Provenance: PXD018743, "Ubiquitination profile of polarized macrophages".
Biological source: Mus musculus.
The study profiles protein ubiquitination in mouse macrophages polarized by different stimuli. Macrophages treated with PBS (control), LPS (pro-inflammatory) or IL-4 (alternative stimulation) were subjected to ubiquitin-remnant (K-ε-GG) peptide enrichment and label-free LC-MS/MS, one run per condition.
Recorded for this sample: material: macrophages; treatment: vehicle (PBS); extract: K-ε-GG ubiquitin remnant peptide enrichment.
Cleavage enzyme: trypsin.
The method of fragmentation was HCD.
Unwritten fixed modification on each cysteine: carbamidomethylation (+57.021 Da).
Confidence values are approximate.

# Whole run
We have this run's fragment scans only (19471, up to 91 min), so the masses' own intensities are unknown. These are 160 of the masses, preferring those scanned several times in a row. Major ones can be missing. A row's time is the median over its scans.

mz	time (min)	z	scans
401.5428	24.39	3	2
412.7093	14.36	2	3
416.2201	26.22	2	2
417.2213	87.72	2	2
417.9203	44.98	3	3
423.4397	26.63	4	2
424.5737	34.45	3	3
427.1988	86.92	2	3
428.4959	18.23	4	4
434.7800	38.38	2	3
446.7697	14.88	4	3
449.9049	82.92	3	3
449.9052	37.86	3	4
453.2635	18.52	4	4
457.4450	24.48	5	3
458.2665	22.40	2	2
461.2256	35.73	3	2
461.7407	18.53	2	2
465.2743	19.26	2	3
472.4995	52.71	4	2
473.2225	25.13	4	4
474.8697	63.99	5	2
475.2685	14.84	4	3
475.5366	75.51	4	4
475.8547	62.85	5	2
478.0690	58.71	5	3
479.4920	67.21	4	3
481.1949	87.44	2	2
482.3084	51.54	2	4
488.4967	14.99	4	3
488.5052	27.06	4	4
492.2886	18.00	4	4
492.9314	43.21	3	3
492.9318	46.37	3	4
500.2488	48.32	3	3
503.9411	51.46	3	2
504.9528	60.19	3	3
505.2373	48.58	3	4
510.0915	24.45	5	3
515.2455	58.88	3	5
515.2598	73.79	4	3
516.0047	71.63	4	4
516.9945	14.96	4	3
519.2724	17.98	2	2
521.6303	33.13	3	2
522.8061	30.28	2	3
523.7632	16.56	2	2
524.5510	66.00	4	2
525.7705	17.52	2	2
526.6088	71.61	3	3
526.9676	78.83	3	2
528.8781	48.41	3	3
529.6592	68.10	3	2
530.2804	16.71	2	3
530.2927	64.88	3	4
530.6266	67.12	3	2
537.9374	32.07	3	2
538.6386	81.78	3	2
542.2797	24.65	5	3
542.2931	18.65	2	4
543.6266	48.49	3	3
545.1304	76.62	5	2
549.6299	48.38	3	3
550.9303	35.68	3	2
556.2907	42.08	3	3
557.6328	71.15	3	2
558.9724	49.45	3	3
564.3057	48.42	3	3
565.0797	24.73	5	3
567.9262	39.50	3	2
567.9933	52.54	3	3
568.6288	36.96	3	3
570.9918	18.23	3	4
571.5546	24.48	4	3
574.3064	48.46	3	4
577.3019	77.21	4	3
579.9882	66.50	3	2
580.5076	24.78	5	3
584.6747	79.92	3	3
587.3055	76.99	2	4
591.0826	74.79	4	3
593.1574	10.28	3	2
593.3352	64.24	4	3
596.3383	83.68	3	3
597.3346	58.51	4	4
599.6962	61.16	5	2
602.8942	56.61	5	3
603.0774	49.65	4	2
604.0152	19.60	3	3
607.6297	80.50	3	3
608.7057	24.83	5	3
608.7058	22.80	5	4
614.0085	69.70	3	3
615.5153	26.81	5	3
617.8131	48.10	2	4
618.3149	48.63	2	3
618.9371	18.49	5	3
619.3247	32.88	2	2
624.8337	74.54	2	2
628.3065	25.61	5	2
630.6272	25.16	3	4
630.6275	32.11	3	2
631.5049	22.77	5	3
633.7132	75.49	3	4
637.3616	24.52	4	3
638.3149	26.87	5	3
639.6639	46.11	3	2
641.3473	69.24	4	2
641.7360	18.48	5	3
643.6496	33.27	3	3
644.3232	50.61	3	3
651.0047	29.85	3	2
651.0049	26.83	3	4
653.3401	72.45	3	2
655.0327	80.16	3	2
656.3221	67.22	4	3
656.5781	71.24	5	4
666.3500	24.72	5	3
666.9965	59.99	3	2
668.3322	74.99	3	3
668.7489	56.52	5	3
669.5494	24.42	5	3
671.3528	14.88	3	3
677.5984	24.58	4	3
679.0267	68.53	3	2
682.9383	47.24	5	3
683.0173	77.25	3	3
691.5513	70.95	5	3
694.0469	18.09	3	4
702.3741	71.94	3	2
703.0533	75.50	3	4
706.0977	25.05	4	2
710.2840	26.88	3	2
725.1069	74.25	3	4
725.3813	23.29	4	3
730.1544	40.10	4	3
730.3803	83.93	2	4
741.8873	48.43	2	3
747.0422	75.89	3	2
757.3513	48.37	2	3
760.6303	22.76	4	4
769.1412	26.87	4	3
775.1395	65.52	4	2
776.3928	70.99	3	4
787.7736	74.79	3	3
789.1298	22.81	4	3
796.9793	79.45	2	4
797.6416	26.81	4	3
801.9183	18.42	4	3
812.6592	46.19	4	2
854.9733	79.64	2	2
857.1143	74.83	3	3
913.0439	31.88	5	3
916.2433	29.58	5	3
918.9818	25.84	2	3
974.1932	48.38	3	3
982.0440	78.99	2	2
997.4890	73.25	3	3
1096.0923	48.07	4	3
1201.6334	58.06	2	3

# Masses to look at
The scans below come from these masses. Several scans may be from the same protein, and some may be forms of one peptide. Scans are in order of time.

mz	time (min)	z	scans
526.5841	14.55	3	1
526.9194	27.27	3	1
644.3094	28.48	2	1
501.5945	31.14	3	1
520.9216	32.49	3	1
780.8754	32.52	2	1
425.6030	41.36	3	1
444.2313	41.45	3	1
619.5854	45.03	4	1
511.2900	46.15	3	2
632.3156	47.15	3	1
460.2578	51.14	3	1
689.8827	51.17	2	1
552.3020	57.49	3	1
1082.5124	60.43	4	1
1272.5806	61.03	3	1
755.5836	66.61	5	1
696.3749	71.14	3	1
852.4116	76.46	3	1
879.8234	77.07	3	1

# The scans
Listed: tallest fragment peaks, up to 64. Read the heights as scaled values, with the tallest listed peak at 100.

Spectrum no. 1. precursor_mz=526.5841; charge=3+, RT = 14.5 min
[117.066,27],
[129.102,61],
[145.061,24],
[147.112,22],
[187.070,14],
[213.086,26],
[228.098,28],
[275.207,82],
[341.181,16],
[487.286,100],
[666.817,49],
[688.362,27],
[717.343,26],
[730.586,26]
Ion assignments: 147.11: y1 +K | 275.21: y2 +K | 487.29: y4 +PD | 688.36: y6 +SN | 666.82: y11 2+ | 717.34: y12 2+ +T | 145.06: b2 +GS | 129.10: y1-H2O | 228.10: b3-H2O | 117.07: a2 | 187.07: int EG | 213.09: int PD | 341.18: int PDK
Peptide matches: {"GSTSK(+114.04)EGESNPDKK": 0.90}
From: E3 ubiquitin-protein ligase UBR5 (Ubr5, Q80TP3)

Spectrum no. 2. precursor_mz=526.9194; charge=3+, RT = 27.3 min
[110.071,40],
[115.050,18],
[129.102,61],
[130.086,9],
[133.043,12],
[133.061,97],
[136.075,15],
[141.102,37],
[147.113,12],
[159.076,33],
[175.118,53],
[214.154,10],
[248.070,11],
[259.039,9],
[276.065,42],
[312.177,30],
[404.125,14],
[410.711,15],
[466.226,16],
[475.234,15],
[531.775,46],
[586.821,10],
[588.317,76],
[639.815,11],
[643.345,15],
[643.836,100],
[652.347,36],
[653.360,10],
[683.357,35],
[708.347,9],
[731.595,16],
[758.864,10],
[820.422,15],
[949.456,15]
Ion assignments: 175.12: y1 +R | 312.18: y2 +H | 683.36: y4 +K(+114.04)E | 820.42: y5 +H | 410.71: y5 2+ | 949.46: y6 +E | 475.23: y6 2+ | 531.78: y7 2+ +L | 588.32: y8 2+ +L | 652.35: y9 2+ +Q | 276.07: b2 +DC | 404.13: b3 +Q | 466.23: y6-H2O 2+ | 643.35: y9-H2O 2+ | 643.84: y9-NH3 2+ | 248.07: a2 | 110.07: imm(H) | 133.04: imm(C(cam))
Peptide matches: {"DCQLLEHK(+114.04)EHR": 0.99}
From: Transcription intermediary factor 1-alpha (Trim24, Q64127) (or a close relative)

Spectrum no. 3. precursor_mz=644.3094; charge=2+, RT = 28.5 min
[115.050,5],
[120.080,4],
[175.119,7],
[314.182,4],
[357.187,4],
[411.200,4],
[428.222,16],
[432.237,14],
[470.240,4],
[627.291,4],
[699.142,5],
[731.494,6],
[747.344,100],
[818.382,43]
Ion assignments: 175.12: y1 +R | 747.34: y6 | 818.38: y7 +A | 470.24: b3 +(+42.01)-ANK(+114.04) | 314.18: int K(+114.04)A | 357.19: int NK(+114.04) | 428.22: int NK(+114.04)A
Peptide matches: {"(+42.01)-ANK(+114.04)APSQMER": 0.90}
From: Protein S100-A9 (S100a9, P31725)

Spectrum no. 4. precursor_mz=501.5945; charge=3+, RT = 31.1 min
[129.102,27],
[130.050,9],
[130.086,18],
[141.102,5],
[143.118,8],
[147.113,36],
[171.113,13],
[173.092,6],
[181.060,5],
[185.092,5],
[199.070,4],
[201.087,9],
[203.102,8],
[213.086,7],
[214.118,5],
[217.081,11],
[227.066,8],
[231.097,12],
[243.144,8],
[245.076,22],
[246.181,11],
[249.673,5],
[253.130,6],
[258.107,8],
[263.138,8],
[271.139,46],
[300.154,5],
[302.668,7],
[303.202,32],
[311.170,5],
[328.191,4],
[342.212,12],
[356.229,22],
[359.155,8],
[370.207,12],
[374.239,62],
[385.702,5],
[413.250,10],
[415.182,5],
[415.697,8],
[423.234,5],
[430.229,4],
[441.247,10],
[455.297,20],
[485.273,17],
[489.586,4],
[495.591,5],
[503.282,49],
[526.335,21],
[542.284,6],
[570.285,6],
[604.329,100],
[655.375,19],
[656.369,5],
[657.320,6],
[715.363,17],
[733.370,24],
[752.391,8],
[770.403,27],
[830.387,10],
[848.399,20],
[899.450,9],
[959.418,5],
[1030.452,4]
Ion assignments: 147.11: y1 +K | 246.18: y2 +V | 303.20: y3 +G | 374.24: y4 +A | 503.28: y5 +E | 604.33: y6 +T | 302.67: y6 2+ | 733.37: y7 +E | 848.40: y8 +D | 356.23: b2 +IK(+114.04) | 455.30: b3 +V | 526.34: b4 +A | 655.38: b5 +E | 328.19: b5 2+ | 770.40: b6 +D | 385.70: b6 2+ | 899.45: b7 +E | 129.10: y1-H2O | 130.09: y1-NH3 | 485.27: y5-H2O | 715.36: y7-H2O | 830.39: y8-H2O | 415.70: y8-H2O 2+ | 752.39: b6-H2O | 495.59: precursor-H2O 3+ | 143.12: int VA-CO | 171.11: int VA | 173.09: int AE-CO | 201.09: int AE | 203.10: int ET-CO | 213.09: int ET-H2O | 217.08: int ED-CO | 227.07: int ED-H2O | 231.10: int ET | 245.08: int ED | 258.11: int EAG | 300.15: int VAE | 342.21: int K(+114.04)V | 359.16: int TEAG | 413.25: int K(+114.04)VA | 415.18: int VAED
Peptide matches: {"IK(+114.04)VAEDETEAGVK": 0.99}
From: Amino acid transporter heavy chain SLC3A2 (Slc3a2, P10852)

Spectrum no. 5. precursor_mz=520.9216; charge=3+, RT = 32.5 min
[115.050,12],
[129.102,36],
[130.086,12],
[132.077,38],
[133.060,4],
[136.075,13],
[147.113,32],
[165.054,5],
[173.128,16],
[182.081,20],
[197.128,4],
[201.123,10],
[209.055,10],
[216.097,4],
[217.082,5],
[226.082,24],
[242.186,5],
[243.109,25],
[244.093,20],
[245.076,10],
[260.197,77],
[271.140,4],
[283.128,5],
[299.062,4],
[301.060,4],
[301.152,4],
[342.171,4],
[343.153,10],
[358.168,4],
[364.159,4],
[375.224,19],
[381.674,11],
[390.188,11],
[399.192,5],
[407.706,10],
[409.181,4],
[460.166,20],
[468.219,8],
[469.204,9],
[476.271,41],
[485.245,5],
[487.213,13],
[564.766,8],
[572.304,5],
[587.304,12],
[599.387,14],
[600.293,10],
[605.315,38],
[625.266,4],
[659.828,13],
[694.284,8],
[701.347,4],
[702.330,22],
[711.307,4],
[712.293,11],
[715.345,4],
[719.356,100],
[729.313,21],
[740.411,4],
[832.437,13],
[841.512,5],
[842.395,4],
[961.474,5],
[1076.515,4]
Ion assignments: 147.11: y1 +K | 260.20: y2 +L | 375.22: y3 +D | 476.27: y4 +T | 605.32: y5 +E | 719.36: y6 +N | 832.44: y7 +I | 961.47: y8 +E | 1076.52: y9 +D | 659.83: y10 2+ +K(+114.04) | 243.11: b2 +NQ | 485.25: b3 +K(+114.04) | 729.31: b5 +DE | 842.40: b6 +I | 129.10: y1-H2O | 130.09: y1-NH3 | 242.19: y2-H2O | 587.30: y5-H2O | 701.35: y6-H2O | 702.33: y6-NH3 | 715.35: y11-NH3 2+ | 226.08: b2-NH3 | 468.22: b3-NH3 | 711.31: b5-H2O | 712.29: b5-NH3 | 216.10: int NE-CO | 217.08: int TD | 244.09: int NE | 245.08: int DE | 460.17: int NETD | 469.20: int K(+114.04)DE-H2O | 487.21: int K(+114.04)DE
Peptide matches: {"NQK(+114.04)DEINETDLK": 0.99}
From: Amino acid transporter heavy chain SLC3A2 (Slc3a2, P10852)

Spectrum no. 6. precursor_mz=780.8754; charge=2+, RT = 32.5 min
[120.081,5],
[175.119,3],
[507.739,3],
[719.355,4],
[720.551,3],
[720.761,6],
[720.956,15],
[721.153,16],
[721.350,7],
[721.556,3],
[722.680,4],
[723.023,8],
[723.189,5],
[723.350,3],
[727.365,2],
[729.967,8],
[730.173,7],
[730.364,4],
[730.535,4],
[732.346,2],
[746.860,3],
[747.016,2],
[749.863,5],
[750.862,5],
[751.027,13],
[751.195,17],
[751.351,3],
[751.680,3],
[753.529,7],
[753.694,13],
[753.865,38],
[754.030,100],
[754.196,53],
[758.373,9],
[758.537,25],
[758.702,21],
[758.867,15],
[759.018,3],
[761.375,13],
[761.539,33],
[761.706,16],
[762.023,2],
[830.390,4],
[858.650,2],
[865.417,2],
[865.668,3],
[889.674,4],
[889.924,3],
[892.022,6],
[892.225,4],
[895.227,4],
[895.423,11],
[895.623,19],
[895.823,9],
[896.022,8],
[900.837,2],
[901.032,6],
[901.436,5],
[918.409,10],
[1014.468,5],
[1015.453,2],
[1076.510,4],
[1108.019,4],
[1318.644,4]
Ion assignments: 719.36: y5 | 1318.64: y10
Peptide matches: {"NQKDEINETDLK(+114.04)": 0.60, "another sequence or form": 0.40}
From: Amino acid transporter heavy chain SLC3A2 (Slc3a2, P10852), if the peptide is right

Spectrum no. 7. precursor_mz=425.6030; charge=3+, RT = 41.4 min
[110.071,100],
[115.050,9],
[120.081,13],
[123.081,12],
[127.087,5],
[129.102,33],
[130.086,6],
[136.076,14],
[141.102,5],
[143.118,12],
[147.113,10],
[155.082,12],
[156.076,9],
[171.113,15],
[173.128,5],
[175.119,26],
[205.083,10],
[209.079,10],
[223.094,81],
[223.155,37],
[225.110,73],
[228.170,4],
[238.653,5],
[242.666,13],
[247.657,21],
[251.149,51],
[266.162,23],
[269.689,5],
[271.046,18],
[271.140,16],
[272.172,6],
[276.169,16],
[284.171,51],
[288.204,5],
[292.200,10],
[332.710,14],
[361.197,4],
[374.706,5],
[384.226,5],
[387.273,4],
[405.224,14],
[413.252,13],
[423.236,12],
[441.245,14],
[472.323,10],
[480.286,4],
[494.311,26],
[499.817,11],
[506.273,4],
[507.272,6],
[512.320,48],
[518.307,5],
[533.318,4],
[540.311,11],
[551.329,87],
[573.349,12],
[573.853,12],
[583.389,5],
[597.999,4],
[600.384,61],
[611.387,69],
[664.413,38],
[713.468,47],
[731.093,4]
Ion assignments: 147.11: y1 +K | 284.17: y2 +H | 494.31: y4 +PI | 247.66: y4 2+ | 551.33: y5 +G | 276.17: y5 2+ | 664.41: y6 +L | 332.71: y6 2+ | 512.32: b4 | 611.39: b5 +V | 129.10: y1-H2O | 130.09: y1-NH3 | 266.16: y2-H2O | 583.39: a5 | 405.22: int GPIH | 413.25: int K(+114.04)GL | 110.07: imm(H)
Peptide matches: {"VK(+114.04)GLVLGPIHK": 0.99}
From: Amino acid transporter heavy chain SLC3A2 (Slc3a2, P10852)

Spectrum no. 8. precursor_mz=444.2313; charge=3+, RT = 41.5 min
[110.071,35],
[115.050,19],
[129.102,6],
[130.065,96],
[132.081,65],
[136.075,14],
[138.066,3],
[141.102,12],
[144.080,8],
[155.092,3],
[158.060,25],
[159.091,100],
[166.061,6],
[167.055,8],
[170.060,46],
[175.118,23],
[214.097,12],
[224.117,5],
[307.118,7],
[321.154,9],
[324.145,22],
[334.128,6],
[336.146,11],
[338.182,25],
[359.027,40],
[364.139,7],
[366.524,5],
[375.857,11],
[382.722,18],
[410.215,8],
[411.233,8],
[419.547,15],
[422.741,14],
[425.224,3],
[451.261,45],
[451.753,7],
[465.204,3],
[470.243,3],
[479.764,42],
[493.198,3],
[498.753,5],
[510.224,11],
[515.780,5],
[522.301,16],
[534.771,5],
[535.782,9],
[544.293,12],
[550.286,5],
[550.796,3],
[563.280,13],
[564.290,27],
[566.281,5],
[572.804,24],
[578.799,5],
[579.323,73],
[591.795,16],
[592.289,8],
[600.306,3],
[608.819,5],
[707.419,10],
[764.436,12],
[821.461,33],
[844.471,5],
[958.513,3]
Ion assignments: 175.12: y1 +R | 338.18: y2 +Y | 451.26: y3 +L | 522.30: y4 +A | 579.32: y5 +G | 821.46: y6 +K(+114.04) | 411.23: y6 2+ | 958.51: y7 +H | 479.76: y7 2+ | 572.80: y8 2+ +W | 510.22: b3 +WWH | 321.15: y2-NH3 | 564.29: y8-NH3 2+ | 324.15: int WH | 566.28: int WHK(+114.04) | 110.07: imm(H) | 136.08: imm(Y) | 159.09: imm(W)
Peptide matches: {"WWHK(+114.04)GALYR": 0.99}
From: Amino acid transporter heavy chain SLC3A2 (Slc3a2, P10852)

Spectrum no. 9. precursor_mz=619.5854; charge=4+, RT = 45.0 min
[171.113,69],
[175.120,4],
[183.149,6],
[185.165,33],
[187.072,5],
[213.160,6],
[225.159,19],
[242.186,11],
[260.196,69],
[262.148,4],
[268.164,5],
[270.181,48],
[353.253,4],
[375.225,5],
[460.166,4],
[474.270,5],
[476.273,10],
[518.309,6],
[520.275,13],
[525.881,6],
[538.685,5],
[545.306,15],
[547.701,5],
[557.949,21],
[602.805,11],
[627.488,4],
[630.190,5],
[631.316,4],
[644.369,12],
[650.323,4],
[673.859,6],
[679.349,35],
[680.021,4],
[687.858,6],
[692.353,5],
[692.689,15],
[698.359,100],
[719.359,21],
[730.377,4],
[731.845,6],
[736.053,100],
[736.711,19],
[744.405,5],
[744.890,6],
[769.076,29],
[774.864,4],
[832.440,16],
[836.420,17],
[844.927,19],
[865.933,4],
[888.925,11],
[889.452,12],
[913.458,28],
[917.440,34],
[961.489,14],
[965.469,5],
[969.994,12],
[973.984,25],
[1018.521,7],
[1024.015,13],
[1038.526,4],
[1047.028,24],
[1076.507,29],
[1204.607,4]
Against scan 5, this peptide measures about 914.57 Da heavier. The peaks in common include that scan's y2, y3, y4, y6, y7, y8 and y9.
Ion assignments: 260.20: y2 +LK | 375.23: y3 +D | 476.27: y4 +T | 719.36: y6 +NE | 832.44: y7 +I | 961.49: y8 +E | 1076.51: y9 +D | 1204.61: y10 +K | 602.81: y10 2+ | 844.93: y13 2+ +K(+114.04)NQ | 913.46: y14 2+ +H | 969.99: y15 2+ +I | 1018.52: y16 2+ +P | 679.35: y16 3+ | 1047.03: y17 2+ +G | 698.36: y17 3+ | 736.05: y18 3+ +L | 769.08: y19 3+ +V | 171.11: b2 +GL | 270.18: b3 +V | 836.42: y13-NH3 2+ | 1038.53: y17-NH3 2+ | 242.19: a3 | 185.17: int LV-CO | 213.16: int LV | 268.16: int LGP | 460.17: int NETD
Peptide matches: {"GLVLGPIHK(+114.04)NQKDEINETDLK": 0.98}
From: Amino acid transporter heavy chain SLC3A2 (Slc3a2, P10852)

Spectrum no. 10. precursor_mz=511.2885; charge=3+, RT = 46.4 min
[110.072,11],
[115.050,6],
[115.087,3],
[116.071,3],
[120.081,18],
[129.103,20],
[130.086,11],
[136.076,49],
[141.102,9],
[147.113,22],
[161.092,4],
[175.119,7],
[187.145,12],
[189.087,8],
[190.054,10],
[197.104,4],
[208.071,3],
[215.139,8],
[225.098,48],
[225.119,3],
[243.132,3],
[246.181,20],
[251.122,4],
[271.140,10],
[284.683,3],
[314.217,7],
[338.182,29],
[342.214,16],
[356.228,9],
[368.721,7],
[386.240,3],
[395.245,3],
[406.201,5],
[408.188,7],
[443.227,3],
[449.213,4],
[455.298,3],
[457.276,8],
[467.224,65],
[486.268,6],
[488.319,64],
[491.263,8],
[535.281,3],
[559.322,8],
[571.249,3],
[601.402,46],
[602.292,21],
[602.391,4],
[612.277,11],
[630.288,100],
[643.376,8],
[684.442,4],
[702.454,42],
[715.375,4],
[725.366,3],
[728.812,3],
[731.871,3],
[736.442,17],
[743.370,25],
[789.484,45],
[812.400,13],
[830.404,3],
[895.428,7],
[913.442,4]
Ion assignments: 147.11: y1 +K | 246.18: y2 +V | 488.32: y3 +K(+114.04) | 601.40: y4 +L | 702.45: y5 +T | 789.48: y6 +S | 395.25: y6 2+ | 225.10: b2 +SH | 338.18: b3 +L | 467.22: b4 +E | 630.29: b5 +Y | 743.37: b6 +L | 830.40: b7 +S | 129.10: y1-H2O | 130.09: y1-NH3 | 684.44: y5-H2O | 386.24: y6-H2O 2+ | 449.21: b4-H2O | 612.28: b5-H2O | 725.37: b6-H2O | 812.40: b7-H2O | 913.44: b8-H2O | 197.10: a2 | 602.29: a5 | 715.38: a6 | 161.09: int ST-CO | 187.15: int TL-CO | 189.09: int ST | 215.14: int TL | 243.13: int LE | 314.22: int K(+114.04)V-CO | 342.21: int K(+114.04)V | 356.23: int LK(+114.04) | 455.30: int LK(+114.04)V | 457.28: int TLK(+114.04) | 110.07: imm(H) | 136.08: imm(Y)
Peptide matches: {"SHLEYLSTLK(+114.04)VK": 0.99}
From: Amino acid transporter heavy chain SLC3A2 (Slc3a2, P10852)

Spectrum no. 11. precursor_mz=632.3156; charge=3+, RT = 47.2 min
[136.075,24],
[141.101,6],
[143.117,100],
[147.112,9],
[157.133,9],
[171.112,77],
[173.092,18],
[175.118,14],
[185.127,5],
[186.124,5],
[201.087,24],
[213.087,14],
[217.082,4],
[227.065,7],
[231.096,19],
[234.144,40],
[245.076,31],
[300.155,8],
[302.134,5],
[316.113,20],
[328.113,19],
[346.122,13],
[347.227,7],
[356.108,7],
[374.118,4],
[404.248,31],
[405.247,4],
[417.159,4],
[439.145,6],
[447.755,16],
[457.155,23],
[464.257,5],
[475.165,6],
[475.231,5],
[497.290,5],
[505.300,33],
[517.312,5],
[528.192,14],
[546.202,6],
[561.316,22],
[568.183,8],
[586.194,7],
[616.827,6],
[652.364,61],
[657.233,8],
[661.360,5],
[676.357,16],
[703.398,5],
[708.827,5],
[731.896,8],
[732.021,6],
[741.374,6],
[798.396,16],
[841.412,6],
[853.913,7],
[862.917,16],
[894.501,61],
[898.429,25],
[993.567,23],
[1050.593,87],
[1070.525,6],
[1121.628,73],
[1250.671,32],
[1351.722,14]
Ion assignments: 147.11: y1 +K | 234.14: y2 +S | 347.23: y3 +L | 404.25: y4 +G | 505.30: y5 +T | 652.36: y6 +F | 894.50: y7 +K(+114.04) | 447.76: y7 2+ | 993.57: y8 +V | 497.29: y8 2+ | 1050.59: y9 +G | 1121.63: y10 +A | 561.32: y10 2+ | 1250.67: y11 +E | 1351.72: y12 +T | 676.36: y12 2+ | 798.40: y14 2+ +DE | 862.92: y15 2+ +E | 898.43: y16 2+ +A | 171.11: b2 +VA | 300.16: b3 +E | 616.83: y11-H2O 2+ | 853.91: y15-H2O 2+ | 143.12: a2 | 173.09: int AE-CO | 201.09: int AE | 213.09: int ET-H2O | 217.08: int ED-CO | 227.07: int ED-H2O | 231.10: int ET | 245.08: int ED | 302.13: int TEA | 316.11: int AED | 328.11: int DET-H2O | 346.12: int DET | 356.11: int EDE-H2O | 374.12: int EDE | 475.17: int EDET
Peptide matches: {"VAEDETEAGVK(+114.04)FTGLSK": 0.99}
From: Amino acid transporter heavy chain SLC3A2 (Slc3a2, P10852)

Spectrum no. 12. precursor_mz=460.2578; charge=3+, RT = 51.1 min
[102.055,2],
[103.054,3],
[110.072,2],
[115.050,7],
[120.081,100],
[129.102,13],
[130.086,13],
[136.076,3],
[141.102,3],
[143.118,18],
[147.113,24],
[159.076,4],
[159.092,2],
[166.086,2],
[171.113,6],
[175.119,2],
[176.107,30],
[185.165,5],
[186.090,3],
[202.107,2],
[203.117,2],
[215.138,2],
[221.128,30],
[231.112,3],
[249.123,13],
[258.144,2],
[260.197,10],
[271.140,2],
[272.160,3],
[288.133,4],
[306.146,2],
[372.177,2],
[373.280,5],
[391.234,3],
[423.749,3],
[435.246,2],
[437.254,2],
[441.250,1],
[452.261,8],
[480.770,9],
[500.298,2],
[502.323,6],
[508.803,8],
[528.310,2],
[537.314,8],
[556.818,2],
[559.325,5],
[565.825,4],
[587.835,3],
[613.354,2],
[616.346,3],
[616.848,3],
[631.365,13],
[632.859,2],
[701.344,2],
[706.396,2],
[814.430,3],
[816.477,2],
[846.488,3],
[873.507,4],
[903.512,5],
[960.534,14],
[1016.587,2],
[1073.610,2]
Ion assignments: 147.11: y1 +K | 260.20: y2 +L | 373.28: y3 +L | 502.32: y4 +E | 631.37: y5 +E | 873.51: y6 +K(+114.04) | 437.25: y6 2+ | 960.53: y7 +S | 480.77: y7 2+ | 1073.61: y8 +L | 537.31: y8 2+ | 565.83: y9 2+ +G | 616.35: y10 2+ +T | 249.12: b2 +FT | 306.15: b3 +G | 129.10: y1-H2O | 130.09: y1-NH3 | 613.35: y5-H2O | 528.31: y8-H2O 2+ | 556.82: y9-H2O 2+ | 231.11: b2-H2O | 288.13: b3-H2O | 221.13: a2 | 143.12: int GL-CO | 159.08: int TG | 171.11: int GL | 258.14: int GLS | 272.16: int TGL | 372.18: int EEL | 102.06: imm(E) | 120.08: imm(F) | 616.85: y10 2+ isotope
Peptide matches: {"FTGLSK(+114.04)EELLK": 0.99}
From: Amino acid transporter heavy chain SLC3A2 (Slc3a2, P10852)

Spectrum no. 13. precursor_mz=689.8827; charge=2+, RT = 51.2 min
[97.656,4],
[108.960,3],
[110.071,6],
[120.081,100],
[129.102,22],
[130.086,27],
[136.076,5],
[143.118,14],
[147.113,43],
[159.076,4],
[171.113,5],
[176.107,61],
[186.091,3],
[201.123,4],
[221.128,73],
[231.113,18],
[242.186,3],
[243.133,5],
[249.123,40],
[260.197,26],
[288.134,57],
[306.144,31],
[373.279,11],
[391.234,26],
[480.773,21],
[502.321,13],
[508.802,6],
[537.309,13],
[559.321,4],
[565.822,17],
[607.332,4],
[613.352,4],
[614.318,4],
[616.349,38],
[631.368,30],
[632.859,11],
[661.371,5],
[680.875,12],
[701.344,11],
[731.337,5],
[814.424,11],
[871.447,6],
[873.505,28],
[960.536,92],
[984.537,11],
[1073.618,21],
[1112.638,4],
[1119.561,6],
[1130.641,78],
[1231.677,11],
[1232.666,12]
Same neutral mass as scan 12, at another charge and at about the same time. The peaks in common include that scan's y5, y6, y7, y7 2+, y8, y8 2+, y9 2+ and y10 2+.
Ion assignments: 147.11: y1 +K | 260.20: y2 +L | 373.28: y3 +L | 502.32: y4 +E | 631.37: y5 +E | 873.51: y6 +K(+114.04) | 960.54: y7 +S | 480.77: y7 2+ | 1073.62: y8 +L | 537.31: y8 2+ | 1130.64: y9 +G | 565.82: y9 2+ | 1231.68: y10 +T | 616.35: y10 2+ | 249.12: b2 +FT | 306.14: b3 +G | 1119.56: b9 | 1232.67: b10 +L | 129.10: y1-H2O | 130.09: y1-NH3 | 242.19: y2-H2O | 613.35: y5-H2O | 1112.64: y9-H2O | 231.11: b2-H2O | 288.13: b3-H2O | 221.13: a2 | 680.88: precursor-H2O 2+ | 143.12: int GL-CO | 159.08: int TG | 171.11: int GL | 201.12: int LS | 243.13: int EL | 614.32: int K(+114.04)EEL | 120.08: imm(F)
Peptide matches: {"FTGLSK(+114.04)EELLK": 0.99}
From: Amino acid transporter heavy chain SLC3A2 (Slc3a2, P10852)

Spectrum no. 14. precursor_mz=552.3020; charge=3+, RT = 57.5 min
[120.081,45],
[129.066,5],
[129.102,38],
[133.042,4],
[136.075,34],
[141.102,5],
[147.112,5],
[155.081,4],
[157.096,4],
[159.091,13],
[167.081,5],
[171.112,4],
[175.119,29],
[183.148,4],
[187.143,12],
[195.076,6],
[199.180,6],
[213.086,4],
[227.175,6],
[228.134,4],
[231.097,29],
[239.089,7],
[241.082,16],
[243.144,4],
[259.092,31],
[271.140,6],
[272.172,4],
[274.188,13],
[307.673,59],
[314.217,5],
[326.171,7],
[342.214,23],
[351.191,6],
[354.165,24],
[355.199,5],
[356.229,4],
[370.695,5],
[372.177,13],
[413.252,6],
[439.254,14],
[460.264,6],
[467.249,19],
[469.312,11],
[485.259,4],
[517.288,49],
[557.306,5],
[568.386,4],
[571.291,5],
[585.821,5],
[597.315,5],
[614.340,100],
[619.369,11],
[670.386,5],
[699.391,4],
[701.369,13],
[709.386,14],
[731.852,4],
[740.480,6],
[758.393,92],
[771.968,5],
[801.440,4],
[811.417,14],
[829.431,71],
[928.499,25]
Ion assignments: 175.12: y1 +R | 274.19: y2 +V | 460.26: y3 +W | 517.29: y4 +G | 614.34: y5 +P | 307.67: y5 2+ | 701.37: y6 +S | 351.19: y6 2+ | 758.39: y7 +G | 829.43: y8 +A | 928.50: y9 +V | 585.82: y10 2+ +K(+114.04) | 259.09: b2 +EE | 372.18: b3 +L | 485.26: b4 +L | 597.32: y5-NH3 | 370.70: y7-H2O 2+ | 811.42: y8-H2O | 241.08: b2-H2O | 354.17: b3-H2O | 467.25: b4-H2O | 709.39: b5-H2O | 355.20: b5-H2O 2+ | 231.10: a2 | 129.07: int AG | 155.08: int PG | 171.11: int VA | 199.18: int LL-CO | 227.18: int LL | 228.13: int VAG | 314.22: int K(+114.04)V-CO | 342.21: int K(+114.04)V | 356.23: int LK(+114.04) | 413.25: int K(+114.04)VA | 469.31: int LLK(+114.04) | 159.09: imm(W)
Peptide matches: {"EELLK(+114.04)VAGSPGWVR": 0.99}
From: Amino acid transporter heavy chain SLC3A2 (Slc3a2, P10852)

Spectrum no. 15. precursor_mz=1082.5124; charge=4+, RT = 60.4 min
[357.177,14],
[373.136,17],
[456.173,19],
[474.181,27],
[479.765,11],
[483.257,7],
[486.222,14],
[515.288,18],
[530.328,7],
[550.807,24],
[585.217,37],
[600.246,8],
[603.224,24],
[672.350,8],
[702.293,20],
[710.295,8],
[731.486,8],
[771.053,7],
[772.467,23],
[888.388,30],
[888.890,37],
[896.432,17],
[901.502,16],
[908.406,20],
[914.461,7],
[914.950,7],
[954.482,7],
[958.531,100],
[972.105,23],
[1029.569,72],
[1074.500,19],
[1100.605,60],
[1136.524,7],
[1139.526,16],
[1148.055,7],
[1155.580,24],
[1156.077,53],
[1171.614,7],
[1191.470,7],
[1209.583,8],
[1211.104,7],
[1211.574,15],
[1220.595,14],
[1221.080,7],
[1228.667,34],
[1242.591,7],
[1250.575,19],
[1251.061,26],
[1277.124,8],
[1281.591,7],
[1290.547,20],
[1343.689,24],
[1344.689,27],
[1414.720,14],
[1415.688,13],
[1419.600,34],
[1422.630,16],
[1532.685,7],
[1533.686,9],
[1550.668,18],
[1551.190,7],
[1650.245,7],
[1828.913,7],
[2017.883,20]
Ion assignments: 530.33: y5 | 772.47: y6 +K(+114.04) | 901.50: y7 +E | 958.53: y8 +G | 479.77: y8 2+ | 1029.57: y9 +A | 515.29: y9 2+ | 1100.61: y10 +A | 550.81: y10 2+ | 1228.67: y12 +GA | 1343.69: y13 +D | 672.35: y13 2+ | 1414.72: y14 +A | 914.46: y18 2+ | 1155.58: y22 2+ | 373.14: b3 +(+42.01)-SQD | 474.18: b4 +T | 603.22: b5 +E | 702.29: b6 +V | 1191.47: b10 | 1290.55: b11 +V | 1419.60: b12 +E | 710.30: b12 2+ | 1532.69: b13 +L | 888.39: b15 2+ +NE | 2017.88: b17 +LE | 1250.58: b21 2+ | 1211.10: y23-H2O 2+ | 1211.57: y23-NH3 2+ | 456.17: b4-H2O | 585.22: b5-H2O | 357.18: int ELN | 483.26: int PEKQ | 486.22: int ELNE | 600.25: int PMNAAD | 888.89: b15 2+ isotope | 1156.08: y22 2+ isotope | 1344.69: y13 isotope | 1533.69: b13 isotope
Peptide matches: {"(+42.01)-SQDTEVDMKDVELNELEPEKQPMNAADGAAAGEK(+114.04)NGLVK": 0.99}
From: Amino acid transporter heavy chain SLC3A2 (Slc3a2, P10852)

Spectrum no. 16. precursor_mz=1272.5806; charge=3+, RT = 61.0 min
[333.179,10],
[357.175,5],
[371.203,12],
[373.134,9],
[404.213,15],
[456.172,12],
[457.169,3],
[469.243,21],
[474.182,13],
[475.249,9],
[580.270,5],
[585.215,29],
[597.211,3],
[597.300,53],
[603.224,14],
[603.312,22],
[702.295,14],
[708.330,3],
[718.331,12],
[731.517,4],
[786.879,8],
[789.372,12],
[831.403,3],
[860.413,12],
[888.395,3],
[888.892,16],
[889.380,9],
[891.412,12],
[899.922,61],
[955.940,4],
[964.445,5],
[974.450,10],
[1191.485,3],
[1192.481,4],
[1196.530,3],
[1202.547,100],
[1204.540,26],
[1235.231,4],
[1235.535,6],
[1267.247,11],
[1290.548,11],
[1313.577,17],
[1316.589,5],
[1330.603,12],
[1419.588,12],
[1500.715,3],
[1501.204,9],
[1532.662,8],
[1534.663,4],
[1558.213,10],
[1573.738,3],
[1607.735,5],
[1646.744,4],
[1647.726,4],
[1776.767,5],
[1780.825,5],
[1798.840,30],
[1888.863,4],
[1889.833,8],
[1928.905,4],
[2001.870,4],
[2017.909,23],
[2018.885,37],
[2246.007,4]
Compared with scan 15, this peptide measures about 511.30 Da lighter. Recurring here: scan 15's b5, b6, b10, b11, b12, b13, b15 2+ and b17. Shifted by that mass, divided by the ion's charge: that scan's y22 2+ to 899.92 (y17 2+ here).
Ion assignments: 333.18: y3 +GEK | 404.21: y4 +A | 475.25: y5 +A | 603.31: y7 +GA | 718.33: y8 +D | 789.37: y9 +A | 860.41: y10 +A | 974.45: y11 +N | 1202.55: y13 +PM | 1330.60: y14 +Q | 786.88: y15 2+ +K(+114.04) | 1798.84: y17 +PE | 899.92: y17 2+ | 964.45: y18 2+ +E | 373.13: b3 +(+42.01)-SQD | 474.18: b4 +T | 603.22: b5 +E | 702.30: b6 +V | 1191.49: b10 | 1290.55: b11 +V | 1419.59: b12 +E | 1532.66: b13 +L | 1646.74: b14 +N | 888.40: b15 2+ +E | 1888.86: b16 +L | 2017.91: b17 +E | 1313.58: y14-NH3 | 1780.83: y17-H2O | 891.41: y17-NH3 2+ | 955.94: y18-NH3 2+ | 456.17: b4-H2O | 585.22: b5-H2O | 357.18: int ELN | 371.20: int K(+114.04)Q | 469.24: int PEK(+114.04) | 597.30: int PEK(+114.04)Q | 1192.48: b10 isotope
Peptide matches: {"(+42.01)-SQDTEVDMKDVELNELEPEK(+114.04)QPMNAADGAAAGEK": 0.99}
From: Amino acid transporter heavy chain SLC3A2 (Slc3a2, P10852)

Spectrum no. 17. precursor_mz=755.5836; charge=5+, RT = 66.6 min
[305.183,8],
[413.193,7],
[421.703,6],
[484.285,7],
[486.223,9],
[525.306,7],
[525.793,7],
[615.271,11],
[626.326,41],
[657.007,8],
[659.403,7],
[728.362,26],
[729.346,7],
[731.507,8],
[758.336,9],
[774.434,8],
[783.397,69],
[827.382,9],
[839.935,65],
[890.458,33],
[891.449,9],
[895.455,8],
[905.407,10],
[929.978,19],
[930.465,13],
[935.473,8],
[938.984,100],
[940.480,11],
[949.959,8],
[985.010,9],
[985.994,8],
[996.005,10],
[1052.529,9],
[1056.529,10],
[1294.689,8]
Ion assignments: 305.18: y3 +SAK | 659.40: y6 +LLQ | 774.43: y7 +D | 525.31: y9 2+ +FK | 783.40: y14 2+ | 839.94: y15 2+ +L | 890.46: y16 2+ +T | 938.98: y17 2+ +P | 626.33: y17 3+ | 996.01: y18 2+ +N | 486.22: b4 | 615.27: b5 +E | 728.36: b6 +I | 421.70: b7 2+ +N | 929.98: y17-H2O 2+ | 930.47: y17-NH3 2+ | 413.19: b7-NH3 2+ | 827.38: b13-NH3 2+ | 484.29: int LK(+114.04)Q
Peptide matches: {"NQKDEINETDLK(+114.04)QINPTLGSQEDFKDLLQSAK": 0.90}
From: Amino acid transporter heavy chain SLC3A2 (Slc3a2, P10852)

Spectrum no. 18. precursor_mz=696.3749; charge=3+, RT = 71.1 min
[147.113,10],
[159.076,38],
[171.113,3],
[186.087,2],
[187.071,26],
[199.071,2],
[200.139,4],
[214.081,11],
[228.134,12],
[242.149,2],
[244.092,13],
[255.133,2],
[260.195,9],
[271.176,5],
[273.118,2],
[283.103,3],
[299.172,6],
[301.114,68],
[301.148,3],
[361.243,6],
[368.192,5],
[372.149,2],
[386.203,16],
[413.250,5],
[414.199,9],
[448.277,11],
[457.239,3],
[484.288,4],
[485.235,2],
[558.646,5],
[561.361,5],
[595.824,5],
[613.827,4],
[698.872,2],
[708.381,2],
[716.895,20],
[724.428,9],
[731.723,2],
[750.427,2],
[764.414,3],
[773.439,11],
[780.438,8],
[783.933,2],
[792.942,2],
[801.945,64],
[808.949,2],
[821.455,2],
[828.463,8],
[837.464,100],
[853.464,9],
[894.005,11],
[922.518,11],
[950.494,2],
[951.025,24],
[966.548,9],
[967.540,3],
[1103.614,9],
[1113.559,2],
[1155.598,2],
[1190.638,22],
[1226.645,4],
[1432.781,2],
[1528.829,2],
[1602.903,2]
Ion assignments: 147.11: y1 +K | 260.20: y2 +L | 361.24: y3 +T | 448.28: y4 +S | 561.36: y5 +L | 724.43: y6 +Y | 853.46: y7 +E | 966.55: y8 +L | 1103.61: y9 +H | 1190.64: y10 +S | 595.82: y10 2+ | 1432.78: y11 +K(+114.04) | 716.90: y11 2+ | 773.44: y12 2+ +L | 801.95: y13 2+ +G | 837.46: y14 2+ +A | 894.01: y15 2+ +I | 922.52: y16 2+ +G | 951.03: y17 2+ +G | 187.07: b2 +DA | 244.09: b3 +G | 301.11: b4 +G | 414.20: b5 +I | 485.24: b6 +A | 708.38: y11-NH3 2+ | 1528.83: y12-NH3 | 792.94: y13-H2O 2+ | 828.46: y14-H2O 2+ | 283.10: b4-H2O | 159.08: a2 | 273.12: a4 | 386.20: a5 | 457.24: a6 | 171.11: int GI | 186.09: int AGG | 228.13: int GGI | 242.15: int GIA | 299.17: int AGGI | 413.25: int GLK(+114.04) | 484.29: int AGLK(+114.04)
Peptide matches: {"DAGGIAGLK(+114.04)SHLEYLSTLK": 0.99}
From: Amino acid transporter heavy chain SLC3A2 (Slc3a2, P10852)

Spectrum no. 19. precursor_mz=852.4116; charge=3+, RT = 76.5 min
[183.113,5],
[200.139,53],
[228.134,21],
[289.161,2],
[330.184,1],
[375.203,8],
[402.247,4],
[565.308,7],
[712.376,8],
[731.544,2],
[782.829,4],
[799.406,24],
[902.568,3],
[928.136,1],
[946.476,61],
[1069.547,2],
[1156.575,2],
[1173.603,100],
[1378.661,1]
Ion assignments: none
Peptide matches: no reliable match

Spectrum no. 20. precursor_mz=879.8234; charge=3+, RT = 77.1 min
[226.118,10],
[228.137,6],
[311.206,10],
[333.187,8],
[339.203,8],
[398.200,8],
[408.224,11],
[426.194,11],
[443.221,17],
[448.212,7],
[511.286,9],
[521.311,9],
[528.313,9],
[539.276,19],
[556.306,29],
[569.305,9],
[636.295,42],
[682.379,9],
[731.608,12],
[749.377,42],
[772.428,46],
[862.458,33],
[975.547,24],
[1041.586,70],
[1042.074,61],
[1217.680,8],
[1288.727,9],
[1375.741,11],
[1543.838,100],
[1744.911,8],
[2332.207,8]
Ion assignments: 333.19: y3 +SAR | 448.21: y4 +D | 636.30: y6 +ST | 749.38: y7 +L | 862.46: y8 +L | 975.55: y9 +L | 1217.68: y10 +K(+114.04) | 1288.73: y11 +A | 1375.74: y12 +S | 1543.84: y14 +PA | 772.43: y14 2+ | 1041.59: y20 2+ | 443.22: b5 | 556.31: b6 +L | 426.19: b5-NH3 | 539.28: b6-NH3 | 528.31: a6 | 226.12: int PAG | 339.20: int LPAG | 569.31: int PASAK(+114.04)
Peptide matches: {"LGASNLPAGISLPASAK(+114.04)LLLSTDSAR": 0.90}
From: Amino acid transporter heavy chain SLC3A2 (Slc3a2, P10852)

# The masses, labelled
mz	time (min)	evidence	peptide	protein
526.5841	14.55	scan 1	GSTSK(+114.04)EGESNPDKK	Ubr5
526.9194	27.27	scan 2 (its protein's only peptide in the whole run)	DCQLLEHK(+114.04)EHR	Trim24 (or a close relative) (rests on one peptide)
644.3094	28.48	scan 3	(+42.01)-ANK(+114.04)APSQMER	S100a9
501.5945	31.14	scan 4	IK(+114.04)VAEDETEAGVK	Slc3a2
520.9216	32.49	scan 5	NQK(+114.04)DEINETDLK	Slc3a2
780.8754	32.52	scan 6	NQKDEINETDLK(+114.04) (uncertain)	Slc3a2, if the peptide is right
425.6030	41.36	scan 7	VK(+114.04)GLVLGPIHK	Slc3a2
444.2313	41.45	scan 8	WWHK(+114.04)GALYR	Slc3a2
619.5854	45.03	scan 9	GLVLGPIHK(+114.04)NQKDEINETDLK	Slc3a2
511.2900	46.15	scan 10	SHLEYLSTLK(+114.04)VK	Slc3a2
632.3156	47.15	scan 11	VAEDETEAGVK(+114.04)FTGLSK	Slc3a2
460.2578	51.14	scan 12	FTGLSK(+114.04)EELLK	Slc3a2
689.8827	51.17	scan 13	FTGLSK(+114.04)EELLK	Slc3a2
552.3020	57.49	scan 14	EELLK(+114.04)VAGSPGWVR	Slc3a2
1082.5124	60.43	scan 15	(+42.01)-SQDTEVDMKDVELNELEPEKQPMNAADGAAAGEK(+114.04)NGLVK	Slc3a2
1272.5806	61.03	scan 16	(+42.01)-SQDTEVDMKDVELNELEPEK(+114.04)QPMNAADGAAAGEK	Slc3a2
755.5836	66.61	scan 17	NQKDEINETDLK(+114.04)QINPTLGSQEDFKDLLQSAK	Slc3a2
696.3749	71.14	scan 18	DAGGIAGLK(+114.04)SHLEYLSTLK	Slc3a2
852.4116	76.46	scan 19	unknown	-
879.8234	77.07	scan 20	LGASNLPAGISLPASAK(+114.04)LLLSTDSAR	Slc3a2

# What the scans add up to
- Scans 4, 5, 7, 8, 9, 10, 11, 12, 13, 14, 15, 16, 17, 18 and 20: 14 peptides of Amino acid transporter heavy chain SLC3A2 (Slc3a2, P10852). These scans cover residues 2-73, 111-119, 130-191 and 471-496 of its 526 residues. Scan 6 may belong here too.